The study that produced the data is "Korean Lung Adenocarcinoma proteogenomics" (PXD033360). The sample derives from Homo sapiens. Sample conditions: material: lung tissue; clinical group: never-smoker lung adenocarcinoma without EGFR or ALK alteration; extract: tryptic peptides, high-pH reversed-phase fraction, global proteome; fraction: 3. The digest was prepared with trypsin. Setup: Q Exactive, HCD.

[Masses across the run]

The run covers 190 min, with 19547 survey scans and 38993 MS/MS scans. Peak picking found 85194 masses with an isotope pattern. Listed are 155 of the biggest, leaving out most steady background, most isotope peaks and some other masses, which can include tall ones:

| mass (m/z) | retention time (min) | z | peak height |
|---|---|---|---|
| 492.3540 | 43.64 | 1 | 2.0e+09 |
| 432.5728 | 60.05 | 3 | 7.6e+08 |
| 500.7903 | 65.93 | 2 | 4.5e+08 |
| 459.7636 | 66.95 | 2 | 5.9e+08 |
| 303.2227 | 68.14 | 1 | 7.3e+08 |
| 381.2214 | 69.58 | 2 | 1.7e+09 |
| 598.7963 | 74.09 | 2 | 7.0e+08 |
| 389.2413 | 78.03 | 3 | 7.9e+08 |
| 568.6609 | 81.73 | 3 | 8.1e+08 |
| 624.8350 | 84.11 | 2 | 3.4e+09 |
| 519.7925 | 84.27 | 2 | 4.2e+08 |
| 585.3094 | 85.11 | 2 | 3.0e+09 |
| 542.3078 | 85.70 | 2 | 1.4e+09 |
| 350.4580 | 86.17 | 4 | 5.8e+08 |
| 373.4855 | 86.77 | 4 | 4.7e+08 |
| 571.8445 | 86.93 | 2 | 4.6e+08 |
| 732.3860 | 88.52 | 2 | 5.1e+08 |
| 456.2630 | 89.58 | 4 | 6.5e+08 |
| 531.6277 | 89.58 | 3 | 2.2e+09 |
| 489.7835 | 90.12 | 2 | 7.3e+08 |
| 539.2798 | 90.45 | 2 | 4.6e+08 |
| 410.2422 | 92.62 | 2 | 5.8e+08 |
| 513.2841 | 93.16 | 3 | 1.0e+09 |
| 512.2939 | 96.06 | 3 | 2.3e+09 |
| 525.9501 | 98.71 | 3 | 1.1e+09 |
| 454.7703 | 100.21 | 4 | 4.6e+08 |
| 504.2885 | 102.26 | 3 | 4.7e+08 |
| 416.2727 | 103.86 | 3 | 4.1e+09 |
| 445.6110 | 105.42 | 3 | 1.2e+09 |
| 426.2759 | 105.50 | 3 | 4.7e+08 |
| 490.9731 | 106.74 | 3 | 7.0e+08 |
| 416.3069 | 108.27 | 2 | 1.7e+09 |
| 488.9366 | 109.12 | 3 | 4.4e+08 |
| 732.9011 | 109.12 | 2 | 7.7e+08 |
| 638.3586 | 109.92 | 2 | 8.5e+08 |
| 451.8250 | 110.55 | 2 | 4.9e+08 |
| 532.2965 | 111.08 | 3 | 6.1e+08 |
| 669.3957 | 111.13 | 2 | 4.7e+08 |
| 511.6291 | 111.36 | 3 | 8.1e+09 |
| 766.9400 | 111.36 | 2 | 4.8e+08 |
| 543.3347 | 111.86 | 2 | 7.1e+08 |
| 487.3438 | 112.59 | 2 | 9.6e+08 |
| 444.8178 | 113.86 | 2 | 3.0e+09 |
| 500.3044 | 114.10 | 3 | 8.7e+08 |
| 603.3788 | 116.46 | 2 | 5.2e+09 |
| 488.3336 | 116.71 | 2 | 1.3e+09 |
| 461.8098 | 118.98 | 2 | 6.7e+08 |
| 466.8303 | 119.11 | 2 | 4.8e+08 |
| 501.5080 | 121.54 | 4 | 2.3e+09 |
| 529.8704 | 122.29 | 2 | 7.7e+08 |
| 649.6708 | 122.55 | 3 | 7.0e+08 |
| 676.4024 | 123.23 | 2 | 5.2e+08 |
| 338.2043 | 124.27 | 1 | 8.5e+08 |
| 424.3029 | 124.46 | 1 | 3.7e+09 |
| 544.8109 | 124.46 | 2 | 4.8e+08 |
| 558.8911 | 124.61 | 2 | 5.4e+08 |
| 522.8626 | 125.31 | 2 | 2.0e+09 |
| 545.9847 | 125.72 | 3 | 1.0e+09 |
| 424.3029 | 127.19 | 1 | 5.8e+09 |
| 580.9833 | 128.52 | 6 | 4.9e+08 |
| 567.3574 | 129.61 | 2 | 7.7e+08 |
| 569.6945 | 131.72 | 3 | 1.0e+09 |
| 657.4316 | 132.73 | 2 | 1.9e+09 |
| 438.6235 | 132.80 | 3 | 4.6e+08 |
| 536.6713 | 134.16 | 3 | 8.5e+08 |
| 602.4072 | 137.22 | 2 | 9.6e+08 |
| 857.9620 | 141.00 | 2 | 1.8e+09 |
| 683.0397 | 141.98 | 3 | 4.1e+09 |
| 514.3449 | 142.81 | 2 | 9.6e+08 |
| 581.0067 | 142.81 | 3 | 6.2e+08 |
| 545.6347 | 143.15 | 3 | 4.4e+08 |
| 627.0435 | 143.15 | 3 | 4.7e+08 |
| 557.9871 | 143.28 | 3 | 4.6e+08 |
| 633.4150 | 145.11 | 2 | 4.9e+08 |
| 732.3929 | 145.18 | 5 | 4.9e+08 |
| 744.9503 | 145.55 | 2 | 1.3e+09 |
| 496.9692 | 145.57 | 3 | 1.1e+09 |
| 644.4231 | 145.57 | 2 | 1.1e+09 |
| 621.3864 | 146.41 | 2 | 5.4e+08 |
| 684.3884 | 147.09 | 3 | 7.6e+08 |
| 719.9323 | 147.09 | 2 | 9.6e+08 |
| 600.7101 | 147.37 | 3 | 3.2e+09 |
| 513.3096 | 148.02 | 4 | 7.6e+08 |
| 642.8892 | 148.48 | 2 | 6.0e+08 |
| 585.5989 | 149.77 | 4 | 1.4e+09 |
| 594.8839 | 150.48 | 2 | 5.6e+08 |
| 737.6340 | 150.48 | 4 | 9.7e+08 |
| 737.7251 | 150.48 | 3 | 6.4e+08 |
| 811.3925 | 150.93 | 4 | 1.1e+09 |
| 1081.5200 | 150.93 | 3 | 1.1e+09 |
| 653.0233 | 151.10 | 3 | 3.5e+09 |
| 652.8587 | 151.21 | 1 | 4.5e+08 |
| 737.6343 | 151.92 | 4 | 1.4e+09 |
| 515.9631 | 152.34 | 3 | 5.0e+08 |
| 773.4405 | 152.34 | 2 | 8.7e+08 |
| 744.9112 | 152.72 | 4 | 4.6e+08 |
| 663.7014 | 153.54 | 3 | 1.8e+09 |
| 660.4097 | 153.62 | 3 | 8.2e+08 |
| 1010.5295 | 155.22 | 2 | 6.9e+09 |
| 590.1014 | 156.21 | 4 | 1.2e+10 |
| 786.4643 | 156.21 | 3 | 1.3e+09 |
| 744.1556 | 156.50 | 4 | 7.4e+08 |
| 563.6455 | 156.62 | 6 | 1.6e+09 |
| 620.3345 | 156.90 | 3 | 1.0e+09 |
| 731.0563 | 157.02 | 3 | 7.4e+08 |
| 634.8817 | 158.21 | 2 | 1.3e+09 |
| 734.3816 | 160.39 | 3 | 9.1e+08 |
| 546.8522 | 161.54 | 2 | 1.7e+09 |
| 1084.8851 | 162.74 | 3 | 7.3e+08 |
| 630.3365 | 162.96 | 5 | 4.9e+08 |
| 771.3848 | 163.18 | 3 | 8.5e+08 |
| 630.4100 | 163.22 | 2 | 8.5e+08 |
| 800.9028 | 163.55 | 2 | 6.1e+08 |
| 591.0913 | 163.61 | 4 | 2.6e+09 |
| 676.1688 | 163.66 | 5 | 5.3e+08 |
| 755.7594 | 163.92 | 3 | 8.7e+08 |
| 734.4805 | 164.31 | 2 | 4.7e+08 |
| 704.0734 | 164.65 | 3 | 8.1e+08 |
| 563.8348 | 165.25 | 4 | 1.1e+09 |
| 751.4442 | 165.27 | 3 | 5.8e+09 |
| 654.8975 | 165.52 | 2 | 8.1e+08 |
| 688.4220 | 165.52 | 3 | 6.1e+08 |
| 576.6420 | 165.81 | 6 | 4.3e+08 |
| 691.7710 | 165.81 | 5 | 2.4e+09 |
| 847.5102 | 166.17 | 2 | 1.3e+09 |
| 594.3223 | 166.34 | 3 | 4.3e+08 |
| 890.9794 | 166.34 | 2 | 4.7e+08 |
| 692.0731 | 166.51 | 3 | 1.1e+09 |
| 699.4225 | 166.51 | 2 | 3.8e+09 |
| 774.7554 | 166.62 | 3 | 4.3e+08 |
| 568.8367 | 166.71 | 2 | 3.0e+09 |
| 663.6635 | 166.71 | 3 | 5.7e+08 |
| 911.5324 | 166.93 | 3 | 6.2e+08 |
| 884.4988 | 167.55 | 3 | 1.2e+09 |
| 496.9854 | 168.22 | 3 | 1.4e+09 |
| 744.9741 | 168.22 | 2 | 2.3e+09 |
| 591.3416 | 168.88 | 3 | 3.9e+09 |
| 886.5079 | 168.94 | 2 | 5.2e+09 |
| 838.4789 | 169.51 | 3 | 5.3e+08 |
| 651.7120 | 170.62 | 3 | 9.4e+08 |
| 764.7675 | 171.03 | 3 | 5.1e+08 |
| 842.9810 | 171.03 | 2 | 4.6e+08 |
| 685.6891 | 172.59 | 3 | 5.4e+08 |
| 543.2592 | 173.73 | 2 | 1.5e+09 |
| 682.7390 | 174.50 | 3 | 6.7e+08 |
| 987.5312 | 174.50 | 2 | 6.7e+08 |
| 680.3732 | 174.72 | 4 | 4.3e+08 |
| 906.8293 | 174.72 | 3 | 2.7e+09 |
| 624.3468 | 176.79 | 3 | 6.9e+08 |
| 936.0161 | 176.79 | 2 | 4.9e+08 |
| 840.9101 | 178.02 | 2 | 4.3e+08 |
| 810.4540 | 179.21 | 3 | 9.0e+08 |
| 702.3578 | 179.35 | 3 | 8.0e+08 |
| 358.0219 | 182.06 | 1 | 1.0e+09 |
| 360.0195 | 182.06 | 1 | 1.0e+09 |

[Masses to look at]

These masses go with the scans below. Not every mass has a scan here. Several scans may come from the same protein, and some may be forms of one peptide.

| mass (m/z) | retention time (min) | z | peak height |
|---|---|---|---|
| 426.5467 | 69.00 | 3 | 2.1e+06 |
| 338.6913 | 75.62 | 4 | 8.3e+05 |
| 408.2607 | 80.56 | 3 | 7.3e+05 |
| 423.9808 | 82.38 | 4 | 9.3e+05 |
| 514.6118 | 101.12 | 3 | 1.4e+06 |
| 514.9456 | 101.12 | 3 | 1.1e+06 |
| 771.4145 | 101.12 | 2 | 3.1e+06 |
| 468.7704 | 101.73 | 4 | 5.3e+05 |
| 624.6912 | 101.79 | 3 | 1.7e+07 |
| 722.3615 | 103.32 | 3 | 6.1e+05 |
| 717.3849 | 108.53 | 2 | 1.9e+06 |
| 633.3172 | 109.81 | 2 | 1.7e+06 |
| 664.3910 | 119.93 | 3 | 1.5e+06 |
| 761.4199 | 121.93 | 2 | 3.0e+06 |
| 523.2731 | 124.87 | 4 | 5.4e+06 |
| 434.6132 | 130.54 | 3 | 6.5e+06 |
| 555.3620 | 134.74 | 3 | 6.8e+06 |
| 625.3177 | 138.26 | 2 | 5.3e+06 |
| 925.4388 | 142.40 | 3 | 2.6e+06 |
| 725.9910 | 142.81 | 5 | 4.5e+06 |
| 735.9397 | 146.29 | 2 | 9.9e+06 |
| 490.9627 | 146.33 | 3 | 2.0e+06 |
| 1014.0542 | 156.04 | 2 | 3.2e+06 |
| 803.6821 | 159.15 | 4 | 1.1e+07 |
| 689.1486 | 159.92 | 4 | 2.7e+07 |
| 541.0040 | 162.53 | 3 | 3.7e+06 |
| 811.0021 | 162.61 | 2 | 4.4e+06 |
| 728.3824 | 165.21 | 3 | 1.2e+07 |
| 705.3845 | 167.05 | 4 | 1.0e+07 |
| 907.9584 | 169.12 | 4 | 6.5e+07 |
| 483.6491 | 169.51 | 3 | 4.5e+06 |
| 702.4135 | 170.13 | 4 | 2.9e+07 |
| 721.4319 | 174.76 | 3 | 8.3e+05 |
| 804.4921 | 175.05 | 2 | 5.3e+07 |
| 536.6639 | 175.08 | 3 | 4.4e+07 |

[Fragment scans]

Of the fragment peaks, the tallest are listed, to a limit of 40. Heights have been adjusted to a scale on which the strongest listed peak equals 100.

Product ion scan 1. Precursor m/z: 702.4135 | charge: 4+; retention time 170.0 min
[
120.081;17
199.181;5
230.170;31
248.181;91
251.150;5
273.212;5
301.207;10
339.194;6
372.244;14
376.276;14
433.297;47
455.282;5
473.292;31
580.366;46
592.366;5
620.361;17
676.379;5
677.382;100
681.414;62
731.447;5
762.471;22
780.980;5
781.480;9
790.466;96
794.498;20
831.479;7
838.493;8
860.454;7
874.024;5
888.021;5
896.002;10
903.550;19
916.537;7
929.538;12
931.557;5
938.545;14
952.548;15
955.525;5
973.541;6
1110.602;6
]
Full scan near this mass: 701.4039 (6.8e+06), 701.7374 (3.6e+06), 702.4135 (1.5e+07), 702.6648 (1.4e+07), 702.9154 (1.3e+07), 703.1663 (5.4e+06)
Marked peaks: -
Peptide candidates: unidentified

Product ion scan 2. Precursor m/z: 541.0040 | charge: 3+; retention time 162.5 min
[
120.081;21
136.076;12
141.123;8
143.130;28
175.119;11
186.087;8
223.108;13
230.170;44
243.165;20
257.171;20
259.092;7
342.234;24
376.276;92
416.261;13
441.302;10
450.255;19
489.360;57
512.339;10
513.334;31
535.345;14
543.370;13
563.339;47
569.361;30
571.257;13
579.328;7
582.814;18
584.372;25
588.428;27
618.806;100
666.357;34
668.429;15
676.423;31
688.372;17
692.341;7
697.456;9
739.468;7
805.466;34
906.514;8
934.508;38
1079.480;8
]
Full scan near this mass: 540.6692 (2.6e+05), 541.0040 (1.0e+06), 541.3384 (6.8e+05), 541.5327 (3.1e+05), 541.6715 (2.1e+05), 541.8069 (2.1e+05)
Marked peaks: y1 376.276; y2 489.360; b3 563.339; whole tag 230.170; b6 934.508; b5 805.466; b4 676.423; y3 588.428; b2 450.255; a3 535.345; imm. Y 136.076; a6 906.514
Peptide candidates:
- [TMT6plex]-YGIIEEVVIK[TMT6plex] (prob. 0.99)

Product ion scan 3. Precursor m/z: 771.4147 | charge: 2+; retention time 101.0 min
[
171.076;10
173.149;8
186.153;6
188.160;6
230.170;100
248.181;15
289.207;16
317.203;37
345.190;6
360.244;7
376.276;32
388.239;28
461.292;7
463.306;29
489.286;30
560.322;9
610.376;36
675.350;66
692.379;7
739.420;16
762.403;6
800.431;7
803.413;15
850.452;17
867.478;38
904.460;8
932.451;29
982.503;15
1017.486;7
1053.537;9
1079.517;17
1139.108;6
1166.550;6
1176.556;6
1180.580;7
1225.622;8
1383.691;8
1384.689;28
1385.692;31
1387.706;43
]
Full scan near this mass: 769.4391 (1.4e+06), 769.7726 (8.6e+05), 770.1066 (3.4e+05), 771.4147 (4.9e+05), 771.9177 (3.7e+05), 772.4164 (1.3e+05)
Marked peaks: whole tag 230.170; b5 675.350; y5 867.478; b1 317.203; y3 610.376; y1 376.276; b3 489.286; y2 463.306; b7 932.451; b2 388.239; y5-NH3 850.452; b8 1079.517; y4 739.420; a1 289.207; b6 803.413; y6 982.503; y7 1053.537; b4 560.322; y9 1225.622; a7 904.460; a2 360.244; a3 461.292; prec-H2O^2 762.403; b9 1166.550
Peptide candidates:
- [TMT6plex]-SATADQEFSK[TMT6plex] (prob. 0.99)

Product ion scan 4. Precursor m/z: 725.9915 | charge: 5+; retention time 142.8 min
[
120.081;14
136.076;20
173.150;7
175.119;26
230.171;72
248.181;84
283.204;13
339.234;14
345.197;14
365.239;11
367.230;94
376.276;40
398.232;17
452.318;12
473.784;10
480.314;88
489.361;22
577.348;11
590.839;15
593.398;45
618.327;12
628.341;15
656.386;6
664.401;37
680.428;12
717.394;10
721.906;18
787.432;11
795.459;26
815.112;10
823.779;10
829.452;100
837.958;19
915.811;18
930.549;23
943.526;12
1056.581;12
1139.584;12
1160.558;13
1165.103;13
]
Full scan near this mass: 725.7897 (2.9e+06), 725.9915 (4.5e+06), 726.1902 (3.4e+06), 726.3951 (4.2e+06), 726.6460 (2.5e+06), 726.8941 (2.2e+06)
Marked peaks: y19^3 829.452; b1 367.230; b2 480.314; whole tag 230.171; b3 593.398; y1 376.276; y9^2 664.401; b5 795.459; y6 930.549; y2 489.361; y12^2 837.958; y10^2 721.906; b5^2 398.232; imm. F 120.081; a1 339.234; b8 1139.584; b4 680.428; a2 452.318; y11^2 787.432
Peptide candidates:
- [TMT6plex]-HLLSDQTDPFNRSPLTMDQIRPNTELK[TMT6plex] via the M+1 peak (prob. 0.98)

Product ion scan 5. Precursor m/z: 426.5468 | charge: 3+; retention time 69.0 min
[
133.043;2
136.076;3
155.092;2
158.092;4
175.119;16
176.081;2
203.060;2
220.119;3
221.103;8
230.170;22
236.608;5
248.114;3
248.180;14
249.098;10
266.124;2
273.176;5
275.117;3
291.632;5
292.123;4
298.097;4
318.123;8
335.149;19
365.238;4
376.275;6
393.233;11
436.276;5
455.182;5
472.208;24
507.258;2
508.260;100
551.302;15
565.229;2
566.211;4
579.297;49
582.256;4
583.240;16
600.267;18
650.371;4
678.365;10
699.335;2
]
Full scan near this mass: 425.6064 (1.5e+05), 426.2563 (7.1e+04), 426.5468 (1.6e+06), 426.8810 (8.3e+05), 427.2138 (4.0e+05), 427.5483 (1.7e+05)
Marked peaks: b2 508.260; b3 579.297; y3 472.208; whole tag 230.170; y2 335.149; y4 600.267; y1 175.119; y4-NH3 583.240; a3 551.302; b1 393.233; b4 678.365; y2-NH3 318.123; y3^2 236.608; y3-NH3 455.182; a4 650.371; a1 365.238; y4-H2O 582.256; y1-NH3 158.092; int HC[Carbamidomethyl] 298.097; y4-NH3^2 292.123; imm. Y 136.076; imm. C(cam) 133.043; int QH 266.124; y5 699.335
Peptide candidates:
- [TMT6plex]-YDAVQHC[Carbamidomethyl]R (prob. 0.99)

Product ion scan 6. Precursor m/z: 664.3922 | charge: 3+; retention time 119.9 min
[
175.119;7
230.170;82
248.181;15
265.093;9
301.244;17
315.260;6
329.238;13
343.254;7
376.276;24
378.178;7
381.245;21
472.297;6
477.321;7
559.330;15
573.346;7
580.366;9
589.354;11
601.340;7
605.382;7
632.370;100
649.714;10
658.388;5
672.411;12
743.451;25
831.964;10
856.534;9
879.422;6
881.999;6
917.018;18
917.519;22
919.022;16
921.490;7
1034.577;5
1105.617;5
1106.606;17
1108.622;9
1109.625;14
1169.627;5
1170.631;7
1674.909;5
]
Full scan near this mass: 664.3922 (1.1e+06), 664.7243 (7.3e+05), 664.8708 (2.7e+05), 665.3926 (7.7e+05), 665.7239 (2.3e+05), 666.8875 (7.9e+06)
Marked peaks: whole tag 230.170; b5 743.451; y1 376.276; y4^2 381.245; a1 301.244; b3 559.330; b1 329.238; b4 672.411; y13^2 831.964; b6 856.534; y2 477.321; y3 605.382; prec-H2O^3 658.388; y7 1034.577
Peptide candidates:
- [TMT6plex]-VTELALTASDRQTK[TMT6plex] (prob. 0.99)

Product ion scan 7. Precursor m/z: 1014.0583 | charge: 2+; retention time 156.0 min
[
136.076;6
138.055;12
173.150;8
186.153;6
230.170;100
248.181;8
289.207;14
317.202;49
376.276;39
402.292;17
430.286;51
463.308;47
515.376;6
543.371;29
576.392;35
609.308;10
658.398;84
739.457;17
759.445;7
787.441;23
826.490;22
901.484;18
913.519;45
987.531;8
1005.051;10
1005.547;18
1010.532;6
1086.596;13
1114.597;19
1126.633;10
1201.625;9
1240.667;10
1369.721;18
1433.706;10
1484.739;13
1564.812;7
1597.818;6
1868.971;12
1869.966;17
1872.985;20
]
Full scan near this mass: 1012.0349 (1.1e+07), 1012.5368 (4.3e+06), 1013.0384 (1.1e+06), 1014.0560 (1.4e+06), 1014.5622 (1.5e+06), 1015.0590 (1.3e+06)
Marked peaks: whole tag 230.170; b4 658.398; b2 430.286; b1 317.202; y2 463.308; y6 913.519; y1 376.276; y3 576.392; b3 543.371; b5 787.441; y5 826.490; b8 1114.597; prec-NH3^2 1005.547; y10 1369.721; b6 901.484; a2 402.292; y4 739.457; a1 289.207; a8 1086.596; y11 1484.739; y9 1240.667; y8 1126.633; b11-H2O 1433.706; prec-H2O^2 1005.051; b9 1201.625; b12 1564.812; a5 759.445; a3 515.376; y12 1597.818; imm. Y 136.076
Peptide candidates:
- [TMT6plex]-SLLDENNVSSYLSK[TMT6plex] (prob. 0.99)

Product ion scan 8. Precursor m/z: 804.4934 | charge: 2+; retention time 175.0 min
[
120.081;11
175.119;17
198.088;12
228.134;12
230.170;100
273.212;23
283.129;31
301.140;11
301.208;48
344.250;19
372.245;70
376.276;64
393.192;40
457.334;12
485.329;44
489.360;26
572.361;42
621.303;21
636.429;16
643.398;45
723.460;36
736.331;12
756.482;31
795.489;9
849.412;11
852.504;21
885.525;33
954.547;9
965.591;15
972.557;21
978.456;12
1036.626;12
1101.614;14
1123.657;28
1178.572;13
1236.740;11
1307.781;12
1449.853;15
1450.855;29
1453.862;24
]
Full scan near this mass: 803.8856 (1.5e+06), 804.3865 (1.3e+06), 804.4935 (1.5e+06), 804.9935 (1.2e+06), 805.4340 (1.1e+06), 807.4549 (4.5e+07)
Marked peaks: whole tag 230.170; b2 372.245; y1 376.276; b1 301.208; b5 643.398; b3 485.329; b4 572.361; y4 723.460; b7 885.525; b6 756.482; y8 1123.657; y2 489.360; a1 273.212; b8 972.557; y5 852.504; a2 344.250; y3 636.429; y6 965.591; b9-H2O 1101.614; a3 457.334; y10 1307.781; y7 1036.626; y9 1236.740; imm. F 120.081; prec-H2O^2 795.489; b8-H2O 954.547
Peptide candidates:
- [TMT6plex]-AALSALESFLK[TMT6plex] (prob. 0.99)

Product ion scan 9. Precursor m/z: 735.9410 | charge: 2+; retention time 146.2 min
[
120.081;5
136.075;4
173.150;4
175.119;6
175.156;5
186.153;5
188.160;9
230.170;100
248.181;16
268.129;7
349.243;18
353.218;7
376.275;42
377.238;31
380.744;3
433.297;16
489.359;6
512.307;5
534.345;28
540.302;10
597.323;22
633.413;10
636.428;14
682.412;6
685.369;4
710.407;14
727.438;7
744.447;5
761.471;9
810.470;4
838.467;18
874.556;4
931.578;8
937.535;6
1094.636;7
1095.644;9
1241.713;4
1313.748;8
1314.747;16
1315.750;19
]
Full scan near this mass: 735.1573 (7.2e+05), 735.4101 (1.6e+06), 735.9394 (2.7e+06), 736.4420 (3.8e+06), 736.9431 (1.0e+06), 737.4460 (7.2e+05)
Marked peaks: whole tag 230.170; y1 376.275; b1 377.238; y3 534.345; b3 597.323; b5 838.467; a1 349.243; y2 433.297; b4 710.407; y4 633.413; b2 540.302; y5 761.471; y8 iso1 1095.644; y7 931.578; y8 1094.636; a4 682.412; b6 937.535; imm. F 120.081; y5-NH3 744.447; a2 512.307; imm. Y 136.075; a5 810.470; y6 874.556
Peptide candidates:
- [TMT6plex]-FYGLQVTGK[TMT6plex] (prob. 0.99)

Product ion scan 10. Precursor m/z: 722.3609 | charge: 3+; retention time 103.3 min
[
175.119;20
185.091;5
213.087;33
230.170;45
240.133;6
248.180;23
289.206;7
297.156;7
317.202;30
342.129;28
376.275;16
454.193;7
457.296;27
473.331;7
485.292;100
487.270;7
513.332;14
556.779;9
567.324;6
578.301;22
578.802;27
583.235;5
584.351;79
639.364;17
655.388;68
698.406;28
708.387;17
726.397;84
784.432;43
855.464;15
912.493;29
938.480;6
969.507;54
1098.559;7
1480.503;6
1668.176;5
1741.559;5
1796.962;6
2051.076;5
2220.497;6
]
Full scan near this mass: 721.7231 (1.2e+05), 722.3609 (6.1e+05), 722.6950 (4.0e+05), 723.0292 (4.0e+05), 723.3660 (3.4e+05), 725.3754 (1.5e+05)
Marked peaks: b3 485.292; b6 726.397; y6 584.351; y7 655.388; y11 969.507; whole tag 230.170; y8 784.432; int PD 213.087; b1 317.202; y10 912.493; a6 698.406; int PDE 342.129; a3 457.296; y1 175.119; b5 639.364; b6-H2O 708.387; y9 855.464; a1 289.206; int PGSPD 454.193; y12 1098.559; int PAAG 297.156; b8 938.480; y6-NH3 567.324; int APA 240.133; int SP 185.091; int PGSPDE 583.235
Peptide candidates:
- [TMT6plex]-SPAPGSPDEEGGAEAPAAGIR (prob. 0.99)

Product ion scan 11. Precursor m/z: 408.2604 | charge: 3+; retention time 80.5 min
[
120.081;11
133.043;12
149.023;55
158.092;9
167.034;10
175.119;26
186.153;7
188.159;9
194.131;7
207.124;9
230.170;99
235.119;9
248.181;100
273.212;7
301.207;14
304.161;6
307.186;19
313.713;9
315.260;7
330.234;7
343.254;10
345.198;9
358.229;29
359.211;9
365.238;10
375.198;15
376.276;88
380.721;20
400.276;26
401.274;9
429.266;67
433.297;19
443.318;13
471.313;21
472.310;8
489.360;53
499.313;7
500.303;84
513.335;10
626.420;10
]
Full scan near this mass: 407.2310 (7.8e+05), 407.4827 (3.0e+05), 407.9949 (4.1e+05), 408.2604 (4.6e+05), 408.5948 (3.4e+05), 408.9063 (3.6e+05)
Marked peaks: whole tag 230.170; y1 376.276; b3 500.303; b2 429.266; y2 489.360; b1 358.229; y3 626.420; a2 401.274; y3^2 313.713; a3 472.310; a1 330.234
Peptide candidates:
- [TMT6plex]-QAAPHLK[TMT6plex] (prob. 0.99)

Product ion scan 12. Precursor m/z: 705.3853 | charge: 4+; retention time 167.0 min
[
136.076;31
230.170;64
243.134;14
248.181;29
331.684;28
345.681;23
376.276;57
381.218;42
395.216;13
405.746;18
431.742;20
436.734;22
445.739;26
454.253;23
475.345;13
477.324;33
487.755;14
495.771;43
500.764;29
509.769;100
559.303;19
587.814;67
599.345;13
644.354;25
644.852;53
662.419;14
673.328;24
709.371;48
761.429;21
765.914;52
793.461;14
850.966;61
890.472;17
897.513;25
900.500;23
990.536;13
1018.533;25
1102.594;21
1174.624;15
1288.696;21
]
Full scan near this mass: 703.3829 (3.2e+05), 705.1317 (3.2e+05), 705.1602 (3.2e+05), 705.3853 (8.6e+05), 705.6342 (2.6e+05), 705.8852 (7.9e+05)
Marked peaks: b7^2 509.769; b9^2 587.814; whole tag 230.170; y12^2 850.966; y1 376.276; y8^2 644.852; y10^2 765.914; y9^2 709.371; imm. Y 136.076; b7-H2O^2 500.764; b6^2 445.739; b7 1018.533; b10^2 644.354; b4-NH3 673.328; y13^2 900.500; b4^2 345.681; b6-H2O^2 436.734; y6 1102.594; y8 1288.696; b8^2 559.303; y4^2 405.746; b6 890.472; b9 1174.624; y3-NH3 662.419; int LE 243.134; y4-NH3 793.461; a7 990.536; b5^2 395.216
Peptide candidates:
- [TMT6plex]-RGSC[Carbamidomethyl]VTQVGLLESVYEMFRK[TMT6plex] via the M+1 peak (prob. 0.99)

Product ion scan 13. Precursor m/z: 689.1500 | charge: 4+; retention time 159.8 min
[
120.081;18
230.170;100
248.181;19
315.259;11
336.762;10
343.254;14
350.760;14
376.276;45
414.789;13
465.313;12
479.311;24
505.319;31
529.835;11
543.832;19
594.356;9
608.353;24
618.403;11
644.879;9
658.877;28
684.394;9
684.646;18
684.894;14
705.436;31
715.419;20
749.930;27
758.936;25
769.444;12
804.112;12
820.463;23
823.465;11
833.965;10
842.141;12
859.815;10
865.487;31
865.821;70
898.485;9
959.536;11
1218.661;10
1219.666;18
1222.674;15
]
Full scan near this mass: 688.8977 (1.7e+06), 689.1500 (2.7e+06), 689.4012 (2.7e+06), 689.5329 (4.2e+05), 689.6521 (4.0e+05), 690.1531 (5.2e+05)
Marked peaks: whole tag 230.170; y1 376.276; y2 505.319; y4 705.436; b7^2 658.877; b9-H2O^2 749.930; b9^2 758.936; b4^2 479.311; b6^2 608.353; y5 820.463; b8^2 715.419; b5^2 543.832; imm. F 120.081; prec-NH3^4 684.646; b2^2 350.760; b1 343.254; prec-NH3^4 iso1 684.894; b3^2 414.789; y11^2 769.444; y16^3 804.112; y6-NH3 959.536; y3 618.403; a1 315.259; b10-H2O^2 823.465; y12^2 833.965; prec-H2O^4 684.394; y13^2 898.485
Peptide candidates:
- [TMT6plex]-LK[TMT6plex]QEEETLSFIRDSLEK[TMT6plex] via the M+1 peak (prob. 0.99)

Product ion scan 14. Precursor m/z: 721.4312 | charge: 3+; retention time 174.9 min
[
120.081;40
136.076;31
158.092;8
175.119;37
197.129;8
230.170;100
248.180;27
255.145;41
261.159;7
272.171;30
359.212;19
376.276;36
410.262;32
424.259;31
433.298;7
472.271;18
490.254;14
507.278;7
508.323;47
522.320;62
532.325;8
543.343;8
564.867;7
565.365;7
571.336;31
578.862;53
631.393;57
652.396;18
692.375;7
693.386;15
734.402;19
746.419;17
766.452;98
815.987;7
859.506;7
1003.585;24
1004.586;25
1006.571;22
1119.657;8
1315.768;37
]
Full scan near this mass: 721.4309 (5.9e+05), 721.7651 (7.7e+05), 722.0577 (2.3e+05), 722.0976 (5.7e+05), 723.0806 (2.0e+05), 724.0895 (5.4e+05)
Marked peaks: whole tag 230.170; b9^2 766.452; b5^2 522.320; y5 631.393; b6^2 578.862; y2-NH3 255.145; imm. F 120.081; y1 175.119; y11 1315.768; b3^2 424.259; y2 272.171; y8 1006.571; b1 359.212; b7^2 652.396; y6 746.419; b2 490.254; y9 1119.657; int PV 197.129; y4 532.325; y1-NH3 158.092; int IF 261.159; y7 859.506; b10^2 815.987
Peptide candidates:
- [TMT6plex]-EMK[TMT6plex]PVIFLDVFLPR (prob. 0.99)

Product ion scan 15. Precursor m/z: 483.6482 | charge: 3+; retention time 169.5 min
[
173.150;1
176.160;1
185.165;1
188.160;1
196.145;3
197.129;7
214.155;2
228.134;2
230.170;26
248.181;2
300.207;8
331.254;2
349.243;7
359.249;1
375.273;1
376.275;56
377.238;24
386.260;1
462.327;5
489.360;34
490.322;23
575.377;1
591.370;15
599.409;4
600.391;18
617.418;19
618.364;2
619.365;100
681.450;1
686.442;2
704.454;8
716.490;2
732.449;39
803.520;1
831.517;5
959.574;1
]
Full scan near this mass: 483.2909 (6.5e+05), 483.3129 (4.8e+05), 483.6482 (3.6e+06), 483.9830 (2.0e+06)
Marked peaks: b3 619.365; y1 376.275; b4 732.449; y2 489.360; whole tag 230.170; b1 377.238; b2 490.322; y3 617.418; y3-NH3 600.391; a3 591.370; a4 704.454; a1 349.243; b5 831.517; a2 462.327; y3-H2O 599.409; int VQ 228.134; y4 716.490; b6 959.574; y1-NH3 359.249; a5 803.520
Peptide candidates:
- [TMT6plex]-FLELVQLK[TMT6plex] via the M+1 peak (prob. 0.99)

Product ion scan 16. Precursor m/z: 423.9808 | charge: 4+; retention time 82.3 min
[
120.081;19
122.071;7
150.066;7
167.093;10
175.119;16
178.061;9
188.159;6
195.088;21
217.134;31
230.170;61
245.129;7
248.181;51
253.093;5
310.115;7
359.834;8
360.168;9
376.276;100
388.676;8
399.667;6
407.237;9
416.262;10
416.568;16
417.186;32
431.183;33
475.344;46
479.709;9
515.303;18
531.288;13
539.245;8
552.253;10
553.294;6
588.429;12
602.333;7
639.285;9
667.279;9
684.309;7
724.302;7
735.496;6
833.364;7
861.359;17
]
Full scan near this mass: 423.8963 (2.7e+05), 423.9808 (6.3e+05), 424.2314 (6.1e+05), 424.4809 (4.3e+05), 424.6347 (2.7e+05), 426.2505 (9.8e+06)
Marked peaks: y1 376.276; whole tag 230.170; y2 475.344; b7^2 431.183; int PF-CO 217.134; b2 195.088; imm. F 120.081; b7 861.359; y3 588.429; int EREH 552.253; a2 167.093; b8^2 479.709; b6 724.302; int PF 245.129; a7 833.364; b3 310.115; y4 735.496; int HD 253.093
Peptide candidates:
- GHDEREHPFLVK[TMT6plex] (prob. 0.99)

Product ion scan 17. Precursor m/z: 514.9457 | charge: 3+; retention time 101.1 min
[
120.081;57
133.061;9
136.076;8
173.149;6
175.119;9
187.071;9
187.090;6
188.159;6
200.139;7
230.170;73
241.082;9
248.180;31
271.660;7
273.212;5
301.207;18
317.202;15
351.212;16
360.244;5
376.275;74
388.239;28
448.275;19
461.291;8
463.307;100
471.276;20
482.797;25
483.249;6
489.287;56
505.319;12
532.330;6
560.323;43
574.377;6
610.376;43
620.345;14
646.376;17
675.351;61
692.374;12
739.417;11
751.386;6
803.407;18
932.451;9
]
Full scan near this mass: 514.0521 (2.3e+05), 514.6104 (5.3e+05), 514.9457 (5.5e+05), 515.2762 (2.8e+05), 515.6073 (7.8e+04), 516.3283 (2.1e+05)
Marked peaks: y2 463.307; y1 376.275; whole tag 230.170; b5 675.351; imm. F 120.081; b3 489.287; b4 560.323; y3 610.376; b2 388.239; b3-H2O 471.276; b6 803.407; b1 317.202; y4 739.417; b7 932.451; int AD 187.071; a3 461.291; a4 532.330; a2 360.244
Peptide candidates:
- [TMT6plex]-SATADQEFSK[TMT6plex] via the M+1 peak (prob. 0.99)

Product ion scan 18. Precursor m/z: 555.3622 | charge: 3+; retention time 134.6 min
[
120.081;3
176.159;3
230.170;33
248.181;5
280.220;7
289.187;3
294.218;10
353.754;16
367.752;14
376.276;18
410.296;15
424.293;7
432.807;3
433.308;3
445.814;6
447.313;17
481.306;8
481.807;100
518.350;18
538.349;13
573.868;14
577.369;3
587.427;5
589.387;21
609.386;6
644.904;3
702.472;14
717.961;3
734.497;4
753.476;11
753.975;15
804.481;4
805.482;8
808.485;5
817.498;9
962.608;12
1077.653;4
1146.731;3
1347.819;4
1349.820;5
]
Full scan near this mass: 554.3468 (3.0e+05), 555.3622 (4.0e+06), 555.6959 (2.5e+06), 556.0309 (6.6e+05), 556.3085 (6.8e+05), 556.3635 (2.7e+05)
Marked peaks: b4^2 481.807; whole tag 230.170; y4 589.387; y3 518.350; y1 376.276; y2 447.313; y5 702.472; b6^2 573.868; b2^2 367.752; b5^2 538.349; b4 962.608; b1^2 294.218; y6 817.498; b3^2 424.293; b7^2 609.386; b1 587.427; y8 1077.653; b2 734.497; b8^2 644.904; imm. F 120.081; b6 1146.731
Peptide candidates:
- [TMT6plex]-K[TMT6plex]FIDIAAAK[TMT6plex] (prob. 0.99)

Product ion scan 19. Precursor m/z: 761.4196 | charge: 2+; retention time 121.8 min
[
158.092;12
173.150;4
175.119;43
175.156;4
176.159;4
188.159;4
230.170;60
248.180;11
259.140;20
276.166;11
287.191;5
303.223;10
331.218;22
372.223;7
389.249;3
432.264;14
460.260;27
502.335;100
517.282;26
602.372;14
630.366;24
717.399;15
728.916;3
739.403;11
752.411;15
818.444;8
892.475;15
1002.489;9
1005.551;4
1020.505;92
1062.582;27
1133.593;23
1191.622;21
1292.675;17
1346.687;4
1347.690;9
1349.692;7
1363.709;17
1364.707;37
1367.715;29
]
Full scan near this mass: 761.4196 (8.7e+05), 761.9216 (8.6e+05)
Marked peaks: y4 502.335; b8 1020.505; whole tag 230.170; y1 175.119; y10 1062.582; b2 460.260; b3 517.282; b4 630.366; b9 1133.593; b1 331.218; y11 1191.622; y2-NH3 259.140; y8 892.475; b5 717.399; prec-H2O^2 752.411; a4 602.372; a2 432.264; y1-NH3 158.092; y2 276.166; a1 303.223; b8-H2O 1002.489; b6 818.444; y3-NH3 372.223; y9 1005.551; y3 389.249
Peptide candidates:
- [TMT6plex]-TEGISTSDIITR (prob. 0.99)

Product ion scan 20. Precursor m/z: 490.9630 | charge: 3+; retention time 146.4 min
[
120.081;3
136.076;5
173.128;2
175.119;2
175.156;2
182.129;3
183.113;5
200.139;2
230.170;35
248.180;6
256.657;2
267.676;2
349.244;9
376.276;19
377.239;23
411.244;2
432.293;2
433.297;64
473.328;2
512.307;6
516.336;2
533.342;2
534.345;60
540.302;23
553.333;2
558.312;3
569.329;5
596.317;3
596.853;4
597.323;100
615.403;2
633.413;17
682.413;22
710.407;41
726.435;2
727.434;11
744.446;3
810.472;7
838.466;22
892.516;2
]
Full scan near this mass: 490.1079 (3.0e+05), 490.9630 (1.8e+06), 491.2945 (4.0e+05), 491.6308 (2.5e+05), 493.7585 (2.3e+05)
The same neutral mass as scan 9, at another charge and at about the same time. Shared peaks include that scan's b2, b3, b4, b5, y1, y2, y3 and y4.
Marked peaks: b3 597.323; y2 433.297; y3 534.345; b4 710.407; whole tag 230.170; b2 540.302; b1 377.239; b5 838.466; a4 682.413; y1 376.276; y4 633.413; a1 349.244; a5 810.472; a2 512.307; a3 569.329; imm. Y 136.076; y5-NH3 744.446; imm. F 120.081; y3^2 267.676; y4-H2O 615.403; y3-H2O 516.336
Peptide candidates:
- [TMT6plex]-FYGLQVTGK[TMT6plex] (prob. 0.99)

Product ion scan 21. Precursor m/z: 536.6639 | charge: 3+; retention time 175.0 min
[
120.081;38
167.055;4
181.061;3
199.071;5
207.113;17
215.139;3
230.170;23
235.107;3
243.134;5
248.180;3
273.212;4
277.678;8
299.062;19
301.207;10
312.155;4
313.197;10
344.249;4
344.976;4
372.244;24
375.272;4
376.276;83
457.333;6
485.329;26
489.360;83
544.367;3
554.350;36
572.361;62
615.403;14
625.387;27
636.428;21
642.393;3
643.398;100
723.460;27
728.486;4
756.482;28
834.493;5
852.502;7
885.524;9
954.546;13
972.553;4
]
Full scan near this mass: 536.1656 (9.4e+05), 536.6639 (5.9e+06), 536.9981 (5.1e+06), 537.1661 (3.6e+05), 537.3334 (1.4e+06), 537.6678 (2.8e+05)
The same neutral mass as scan 8, in a different charge state and at about the same time. Recurring here: scan 8's b6, b7, b8, y1, y2, y3, y4 and y5.
Marked peaks: b5 643.398; y2 489.360; y1 376.276; b4 572.361; imm. F 120.081; b4-H2O 554.350; b6 756.482; b5-H2O 625.387; y4 723.460; b3 485.329; b2 372.244; whole tag 230.170; y3 636.428; int SF-CO 207.113; a5 615.403; b8-H2O 954.546; b1 301.207; b7 885.524; y5 852.502; a3 457.333; y5-H2O 834.493; int LE 243.134; a6 728.486; a1 273.212; a2 344.249; b8 972.553; int SF 235.107; a4 544.367; int LE-CO 215.139
Peptide candidates:
- [TMT6plex]-AALSALESFLK[TMT6plex] (prob. 0.99)

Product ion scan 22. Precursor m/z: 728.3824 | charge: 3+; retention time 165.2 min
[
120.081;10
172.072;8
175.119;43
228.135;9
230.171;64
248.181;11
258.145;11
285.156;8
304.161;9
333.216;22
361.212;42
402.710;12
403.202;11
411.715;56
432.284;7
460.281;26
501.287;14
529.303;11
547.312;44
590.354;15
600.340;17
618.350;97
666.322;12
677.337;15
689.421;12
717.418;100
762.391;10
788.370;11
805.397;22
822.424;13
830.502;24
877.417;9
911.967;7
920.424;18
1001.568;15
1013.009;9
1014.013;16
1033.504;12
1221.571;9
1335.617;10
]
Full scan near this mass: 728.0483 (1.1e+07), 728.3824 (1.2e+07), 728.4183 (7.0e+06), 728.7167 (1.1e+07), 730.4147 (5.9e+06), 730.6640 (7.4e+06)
Marked peaks: b5 717.418; b4 618.350; whole tag 230.171; y6^2 411.715; b3 547.312; y1 175.119; b1 361.212; b2 460.281; b6 830.502; a1 333.216; y6-NH3 805.397; y7-NH3 920.424; b4-H2O 600.340; y5-NH3 677.337; a4 590.354; b8 1001.568; y6 822.424; a5 689.421; y6-H2O^2 402.710; y8-NH3 1033.504; int VSA 258.145; b3-H2O 529.303; y6-NH3^2 403.202; imm. F 120.081; y11-NH3 1335.617; y2 304.161; int LN 228.135; y10-NH3 1221.571; int LNG 285.156; int NG 172.072; a2 432.284
Peptide candidates:
- [TMT6plex]-MVSAVLNGMLDQSFRER via the M+1 peak (prob. 0.99)

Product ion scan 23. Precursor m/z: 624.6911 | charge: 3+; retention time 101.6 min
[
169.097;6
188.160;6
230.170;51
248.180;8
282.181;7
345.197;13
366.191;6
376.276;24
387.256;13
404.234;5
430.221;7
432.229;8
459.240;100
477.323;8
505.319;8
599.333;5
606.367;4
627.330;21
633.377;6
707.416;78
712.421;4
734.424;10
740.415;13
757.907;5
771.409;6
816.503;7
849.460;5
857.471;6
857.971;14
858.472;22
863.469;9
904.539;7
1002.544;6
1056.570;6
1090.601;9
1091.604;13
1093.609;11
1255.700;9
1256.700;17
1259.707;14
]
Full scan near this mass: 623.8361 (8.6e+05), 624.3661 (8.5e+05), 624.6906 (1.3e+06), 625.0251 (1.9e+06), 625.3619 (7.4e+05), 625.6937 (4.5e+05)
Marked peaks: b3 459.240; y10^2 707.416; whole tag 230.170; y1 376.276; b5 627.330; b6 740.415; y4 734.424; y5 863.469; y2 505.319; int PAL 282.181; int PA 169.097; y3 633.377; y6-NH3 1002.544; a5 599.333; a6 712.421
Peptide candidates:
- [TMT6plex]-GGDPALIRETQEK[TMT6plex] (prob. 0.99)

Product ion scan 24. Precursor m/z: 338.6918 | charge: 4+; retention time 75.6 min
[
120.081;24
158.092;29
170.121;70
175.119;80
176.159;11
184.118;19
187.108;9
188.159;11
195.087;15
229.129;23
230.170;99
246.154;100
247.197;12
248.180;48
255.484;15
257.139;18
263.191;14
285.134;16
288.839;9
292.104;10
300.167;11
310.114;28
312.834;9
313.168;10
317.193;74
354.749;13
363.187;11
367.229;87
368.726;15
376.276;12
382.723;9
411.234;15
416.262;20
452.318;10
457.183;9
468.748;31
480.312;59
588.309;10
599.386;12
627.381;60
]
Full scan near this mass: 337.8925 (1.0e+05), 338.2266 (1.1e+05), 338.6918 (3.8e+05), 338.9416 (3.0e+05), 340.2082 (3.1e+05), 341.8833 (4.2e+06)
Marked peaks: y2 246.154; whole tag 230.170; b1 367.229; y1 175.119; y3 317.193; b3 627.381; b2 480.312; b6^2 468.748; y1-NH3 158.092; int HGD 310.114; imm. F 120.081; y2-NH3 229.129; y4 416.262; b1^2 184.118; y5-H2O^2 257.139; int FH 285.134; int HG 195.087; b4^3 255.484; b5^2 411.234; a3 599.386; y7^2 363.187; y3-NH3 300.167; y6 588.309; a2 452.318; b6^3 iso1 313.168; b4^2 382.723; b6^3 312.834; int FHGD 457.183
Peptide candidates:
- [TMT6plex]-HLFHGDVAAR (prob. 0.99)

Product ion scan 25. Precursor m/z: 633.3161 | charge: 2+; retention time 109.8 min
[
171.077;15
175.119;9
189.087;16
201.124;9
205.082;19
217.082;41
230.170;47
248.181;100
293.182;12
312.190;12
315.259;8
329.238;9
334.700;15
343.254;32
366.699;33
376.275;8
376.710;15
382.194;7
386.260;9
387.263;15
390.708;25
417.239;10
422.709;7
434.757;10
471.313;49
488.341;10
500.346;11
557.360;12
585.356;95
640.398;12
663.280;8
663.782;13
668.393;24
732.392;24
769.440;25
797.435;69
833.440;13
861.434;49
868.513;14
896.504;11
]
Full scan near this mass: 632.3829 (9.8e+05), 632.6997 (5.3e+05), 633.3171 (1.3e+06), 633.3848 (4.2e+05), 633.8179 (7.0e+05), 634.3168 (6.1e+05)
Marked peaks: b3 585.356; b5-CH4SO 797.435; b2 471.313; b5 861.434; whole tag 230.170; b1 343.254; b4 732.392; b4-CH4SO 668.393; y2 205.082; a5 833.440; a3 557.360; b6-CH4SO 896.504; a1 315.259
Peptide candidates:
- [TMT6plex]-LQNM[Oxidation]EVTDA (prob. 0.99)

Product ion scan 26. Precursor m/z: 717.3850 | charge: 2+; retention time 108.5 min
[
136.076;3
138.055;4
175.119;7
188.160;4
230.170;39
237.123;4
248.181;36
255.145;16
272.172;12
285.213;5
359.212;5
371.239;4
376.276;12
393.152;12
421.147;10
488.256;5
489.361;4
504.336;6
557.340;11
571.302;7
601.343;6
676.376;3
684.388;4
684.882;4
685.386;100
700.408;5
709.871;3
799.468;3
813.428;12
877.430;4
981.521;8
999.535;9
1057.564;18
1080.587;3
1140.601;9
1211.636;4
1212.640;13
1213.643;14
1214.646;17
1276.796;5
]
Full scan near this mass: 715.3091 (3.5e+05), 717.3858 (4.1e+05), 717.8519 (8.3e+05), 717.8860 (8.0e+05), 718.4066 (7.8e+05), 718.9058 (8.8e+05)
Marked peaks: prec-CH4SO^2 685.386; whole tag 230.170; y11 1057.564; y2-NH3 255.145; b7-CH4SO 813.428; y2 272.172; y5 557.340; b9-CH4SO 999.535; b5-CH4SO 571.302; y1 175.119; b7 877.430; y3 371.239; b6-CH4SO 684.388; y7 799.468
Peptide candidates:
- [TMT6plex]-M[Oxidation]GGGSIEVSVPR (prob. 0.99)

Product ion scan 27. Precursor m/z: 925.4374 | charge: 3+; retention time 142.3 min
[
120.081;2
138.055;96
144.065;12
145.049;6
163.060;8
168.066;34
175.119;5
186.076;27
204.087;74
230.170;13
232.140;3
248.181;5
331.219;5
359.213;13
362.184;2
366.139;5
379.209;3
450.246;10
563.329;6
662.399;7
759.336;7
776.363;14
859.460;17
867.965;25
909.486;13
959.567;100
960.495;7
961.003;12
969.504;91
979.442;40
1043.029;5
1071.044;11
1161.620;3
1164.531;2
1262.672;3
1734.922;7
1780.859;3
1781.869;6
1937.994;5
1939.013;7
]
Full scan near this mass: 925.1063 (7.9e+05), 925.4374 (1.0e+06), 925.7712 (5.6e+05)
Marked peaks: y9 959.567; HexNAc fragment 138.055; Y1^2 969.504; HexNAc 204.087; HexNAc-2H2O 168.066; HexNAc-H2O 186.076; Y0^2 867.965; b5 776.363; whole tag 230.170; b1 359.213; HexNAc fragment 144.065; Y2^2 1071.044; y4 450.246; Y1 iso1 1939.013; b5-NH3 759.336; y6 662.399; Y0 1734.922; y5 563.329; Y1 1937.994; y1 175.119; a1 331.219; HexHexNAc 366.139; y2 232.140; y11 1161.620; y12 1262.672; y3 379.209; imm. F 120.081; y3-NH3 362.184
Peptide candidates:
- [TMT6plex]-EN[Glycan:HexNAc2Hex3Fuc1]TSDPSLVIAFGR via the M+1 peak (prob. 0.90)

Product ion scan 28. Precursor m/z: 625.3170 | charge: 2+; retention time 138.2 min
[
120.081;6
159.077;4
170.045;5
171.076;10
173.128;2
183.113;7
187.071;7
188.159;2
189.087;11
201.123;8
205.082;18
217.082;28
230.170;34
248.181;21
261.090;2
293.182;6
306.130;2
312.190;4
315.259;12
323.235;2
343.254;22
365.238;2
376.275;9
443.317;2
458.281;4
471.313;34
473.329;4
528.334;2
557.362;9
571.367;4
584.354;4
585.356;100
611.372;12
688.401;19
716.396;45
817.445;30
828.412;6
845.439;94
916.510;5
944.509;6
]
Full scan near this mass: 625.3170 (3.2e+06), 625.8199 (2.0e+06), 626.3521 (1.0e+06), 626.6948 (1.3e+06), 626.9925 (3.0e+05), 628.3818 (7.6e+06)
Compared with scan 25, this peptide measures about 16.00 Da lighter. Recurring here: scan 25's b1, b2, b3 and y2. Shifted by that mass: scan 25's b4 to 716.396, b5 to 845.439.
Marked peaks: b3 585.356; b5 845.439; b4 716.396; whole tag 230.170; b2 471.313; a5 817.445; int TD 217.082; b1 343.254; a4 688.401; y2 205.082; a1 315.259; int TD-CO 189.087; a3 557.362; int VT 201.123; y2-H2O 187.071; int VT-H2O 183.113; b6 944.509; b5-NH3 828.412; a6 916.510; int ME 261.090; y3 306.130; int VT-CO 173.128; a2 443.317
Peptide candidates:
- [TMT6plex]-LQNMEVTDA (prob. 0.99)

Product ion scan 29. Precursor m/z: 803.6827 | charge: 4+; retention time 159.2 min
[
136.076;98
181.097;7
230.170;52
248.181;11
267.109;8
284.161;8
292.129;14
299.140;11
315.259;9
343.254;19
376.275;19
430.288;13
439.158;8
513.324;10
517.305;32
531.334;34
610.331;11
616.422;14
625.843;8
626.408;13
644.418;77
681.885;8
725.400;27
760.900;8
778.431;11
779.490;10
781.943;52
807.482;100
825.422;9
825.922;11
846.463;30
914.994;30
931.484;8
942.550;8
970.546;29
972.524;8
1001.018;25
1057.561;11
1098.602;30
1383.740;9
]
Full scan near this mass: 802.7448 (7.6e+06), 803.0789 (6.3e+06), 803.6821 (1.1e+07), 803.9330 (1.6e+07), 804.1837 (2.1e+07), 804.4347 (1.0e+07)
Marked peaks: b5 807.482; imm. Y 136.076; b4 644.418; whole tag 230.170; y11^2 781.943; b3 531.334; y6^2 517.305; b7 1098.602; y13^2 914.994; y12^2 846.463; b6 970.546; y10^2 725.400; y15^2 1001.018; y1 376.275; b1 343.254; a4 616.422; int YQ 292.129; b2 430.288; b4-H2O 626.408; y16^2 1057.561; y4 778.431; y13^3 610.331; b12^2 iso1 825.922; a5 779.490; b3-H2O 513.324; b12^2 825.422; a1 315.259; b10 1383.740; y9^2 681.885; int GDHE 439.158; int HE 267.109; a6 942.550; b11^2 760.900
Peptide candidates:
- [TMT6plex]-ISTLYYQLGDHELSLSEVREC[Carbamidomethyl]LK[TMT6plex] (prob. 0.99)

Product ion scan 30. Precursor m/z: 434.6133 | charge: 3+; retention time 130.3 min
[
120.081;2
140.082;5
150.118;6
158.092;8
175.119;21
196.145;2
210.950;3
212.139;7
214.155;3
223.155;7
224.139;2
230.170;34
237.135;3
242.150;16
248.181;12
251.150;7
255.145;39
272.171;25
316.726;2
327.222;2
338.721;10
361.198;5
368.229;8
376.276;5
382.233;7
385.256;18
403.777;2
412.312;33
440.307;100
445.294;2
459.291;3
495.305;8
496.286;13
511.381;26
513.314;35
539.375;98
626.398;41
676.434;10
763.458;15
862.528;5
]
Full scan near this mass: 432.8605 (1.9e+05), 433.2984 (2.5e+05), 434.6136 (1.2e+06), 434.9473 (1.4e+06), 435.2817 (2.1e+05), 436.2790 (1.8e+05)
Marked peaks: b2 440.307; b3 539.375; y5 626.398; y2-NH3 255.145; y4 513.314; whole tag 230.170; a2 412.312; a3 511.381; y2 272.171; y1 175.119; y3 385.256; int LQ 242.150; y6 763.458; y4-NH3 496.286; b4 676.434; b4^2 338.721; y4-H2O 495.305; y1-NH3 158.092; y3-NH3 368.229; int HL-CO 223.155; int HL 251.150; y6^2 382.233; y7 862.528; b6^2 459.291; int VH 237.135; int LQ-CO 214.155; b1 327.222
Peptide candidates:
- [TMT6plex]-PLVHLQLPR (prob. 0.99)

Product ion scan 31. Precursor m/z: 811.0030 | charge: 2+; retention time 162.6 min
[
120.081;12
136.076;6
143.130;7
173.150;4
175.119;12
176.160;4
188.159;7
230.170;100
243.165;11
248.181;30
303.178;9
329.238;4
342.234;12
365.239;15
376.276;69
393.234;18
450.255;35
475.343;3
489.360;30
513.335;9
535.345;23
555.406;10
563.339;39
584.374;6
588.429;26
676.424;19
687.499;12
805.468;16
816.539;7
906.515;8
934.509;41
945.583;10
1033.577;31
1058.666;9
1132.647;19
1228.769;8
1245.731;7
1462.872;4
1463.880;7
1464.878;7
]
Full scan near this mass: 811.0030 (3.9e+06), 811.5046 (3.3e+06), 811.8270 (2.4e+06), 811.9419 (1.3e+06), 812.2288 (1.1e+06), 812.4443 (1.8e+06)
The same neutral mass as scan 2, in a different charge state and at about the same time. The peaks in common include scan 2's b2, b3, b4, b5, b6, y1, y2 and y3.
Marked peaks: whole tag 230.170; y1 376.276; b6 934.509; b3 563.339; b2 450.255; b7 1033.577; y2 489.360; y3 588.429; a3 535.345; b8 1132.647; b4 676.424; b1 393.234; b5 805.468; a1 365.239; y4 687.499; y6 945.583; y7 1058.666; a6 906.515; y9 1228.769; y5 816.539; b9 1245.731; imm. Y 136.076
Peptide candidates:
- [TMT6plex]-YGIIEEVVIK[TMT6plex] (prob. 0.99)

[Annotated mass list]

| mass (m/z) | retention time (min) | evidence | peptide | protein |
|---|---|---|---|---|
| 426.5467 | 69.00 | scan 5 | [TMT6plex]-YDAVQHC[Carbamidomethyl]R | PCYT1A |
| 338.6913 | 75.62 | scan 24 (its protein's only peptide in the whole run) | [TMT6plex]-HLFHGDVAAR | STYK1 (rests on one peptide) |
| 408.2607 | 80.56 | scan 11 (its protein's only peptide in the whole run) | [TMT6plex]-QAAPHLK[TMT6plex] | TRPV2 (rests on one peptide) |
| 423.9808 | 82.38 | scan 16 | GHDEREHPFLVK[TMT6plex] | PRKDC |
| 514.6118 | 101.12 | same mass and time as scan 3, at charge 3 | [TMT6plex]-SATADQEFSK[TMT6plex] | PANK4 |
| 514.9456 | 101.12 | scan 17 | [TMT6plex]-SATADQEFSK[TMT6plex] via the M+1 peak | PANK4 |
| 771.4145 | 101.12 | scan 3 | [TMT6plex]-SATADQEFSK[TMT6plex] | PANK4 |
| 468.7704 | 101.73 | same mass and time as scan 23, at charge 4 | [TMT6plex]-GGDPALIRETQEK[TMT6plex] | SARS1 |
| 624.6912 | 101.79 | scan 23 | [TMT6plex]-GGDPALIRETQEK[TMT6plex] | SARS1 |
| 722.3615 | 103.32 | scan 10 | [TMT6plex]-SPAPGSPDEEGGAEAPAAGIR | SYNM |
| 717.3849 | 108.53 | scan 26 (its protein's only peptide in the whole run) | [TMT6plex]-M[Oxidation]GGGSIEVSVPR | FUBP3 (rests on one peptide) |
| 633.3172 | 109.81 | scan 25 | [TMT6plex]-LQNM[Oxidation]EVTDA | SARS1 |
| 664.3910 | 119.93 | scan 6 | [TMT6plex]-VTELALTASDRQTK[TMT6plex] | PRKDC |
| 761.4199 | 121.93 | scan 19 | [TMT6plex]-TEGISTSDIITR | PCYT1A (or a close relative) |
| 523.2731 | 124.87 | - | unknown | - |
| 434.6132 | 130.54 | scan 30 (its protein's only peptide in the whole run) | [TMT6plex]-PLVHLQLPR | TBC1D23 (rests on one peptide) |
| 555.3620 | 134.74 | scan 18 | [TMT6plex]-K[TMT6plex]FIDIAAAK[TMT6plex] | DNAJC3 |
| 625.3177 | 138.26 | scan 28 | [TMT6plex]-LQNMEVTDA | SARS1 |
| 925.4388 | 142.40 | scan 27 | [TMT6plex]-EN[Glycan:HexNAc2Hex3Fuc1]TSDPSLVIAFGR via the M+1 peak | LAMP1 |
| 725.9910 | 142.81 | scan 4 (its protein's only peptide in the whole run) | [TMT6plex]-HLLSDQTDPFNRSPLTMDQIRPNTELK[TMT6plex] via the M+1 peak | UBE4A (rests on one peptide) |
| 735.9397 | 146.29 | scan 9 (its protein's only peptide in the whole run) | [TMT6plex]-FYGLQVTGK[TMT6plex] | MMP14 (rests on one peptide) |
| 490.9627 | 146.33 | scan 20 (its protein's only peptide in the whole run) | [TMT6plex]-FYGLQVTGK[TMT6plex] | MMP14 (rests on one peptide) |
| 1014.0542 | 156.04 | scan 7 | [TMT6plex]-SLLDENNVSSYLSK[TMT6plex] | PRKDC |
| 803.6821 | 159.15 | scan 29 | [TMT6plex]-ISTLYYQLGDHELSLSEVREC[Carbamidomethyl]LK[TMT6plex] | DNAJC3 |
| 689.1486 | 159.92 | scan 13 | [TMT6plex]-LK[TMT6plex]QEEETLSFIRDSLEK[TMT6plex] via the M+1 peak | EXOC7 |
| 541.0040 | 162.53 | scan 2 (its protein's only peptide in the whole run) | [TMT6plex]-YGIIEEVVIK[TMT6plex] | RBM15B (rests on one peptide) |
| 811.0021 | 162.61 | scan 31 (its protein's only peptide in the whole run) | [TMT6plex]-YGIIEEVVIK[TMT6plex] | RBM15B (rests on one peptide) |
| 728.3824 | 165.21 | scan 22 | [TMT6plex]-MVSAVLNGMLDQSFRER via the M+1 peak | PRKDC |
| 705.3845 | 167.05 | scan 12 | [TMT6plex]-RGSC[Carbamidomethyl]VTQVGLLESVYEMFRK[TMT6plex] via the M+1 peak | PRKDC |
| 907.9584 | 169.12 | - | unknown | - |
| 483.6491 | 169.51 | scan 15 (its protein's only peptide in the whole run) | [TMT6plex]-FLELVQLK[TMT6plex] via the M+1 peak | PIK3R4 (rests on one peptide) |
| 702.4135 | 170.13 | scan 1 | unknown | - |
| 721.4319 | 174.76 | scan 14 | [TMT6plex]-EMK[TMT6plex]PVIFLDVFLPR | PRKDC |
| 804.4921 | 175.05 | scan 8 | [TMT6plex]-AALSALESFLK[TMT6plex] | PRKDC |
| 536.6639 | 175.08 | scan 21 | [TMT6plex]-AALSALESFLK[TMT6plex] | PRKDC |

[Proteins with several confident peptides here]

- Scans 5 and 19: 2 peptides of Choline-phosphate cytidylyltransferase A (PCYT1A, P49585). These scans cover residues 133-140 and 197-208 of its 367 residues. 1 of the peptides could also come from a close relative.
- Scans 6, 7, 8, 12, 14, 16, 21 and 22: 7 peptides of DNA-dependent protein kinase catalytic subunit (PRKDC, P78527). These scans cover residues 311-321, 900-927, 1592-1608, 1788-1807, 3305-3318 and 3742-3753 of its 4128 residues.
- Scans 18 and 29: 2 peptides of DnaJ homolog subfamily C member 3 (DNAJC3, Q13217). These scans cover residues 228-250 and 438-446 of its 504 residues.
- Scans 23, 25 and 28: 2 peptides of Serine--tRNA ligase, cytoplasmic (SARS1, P49591). These scans cover residues 13-25 and 506-514 of its 514 residues.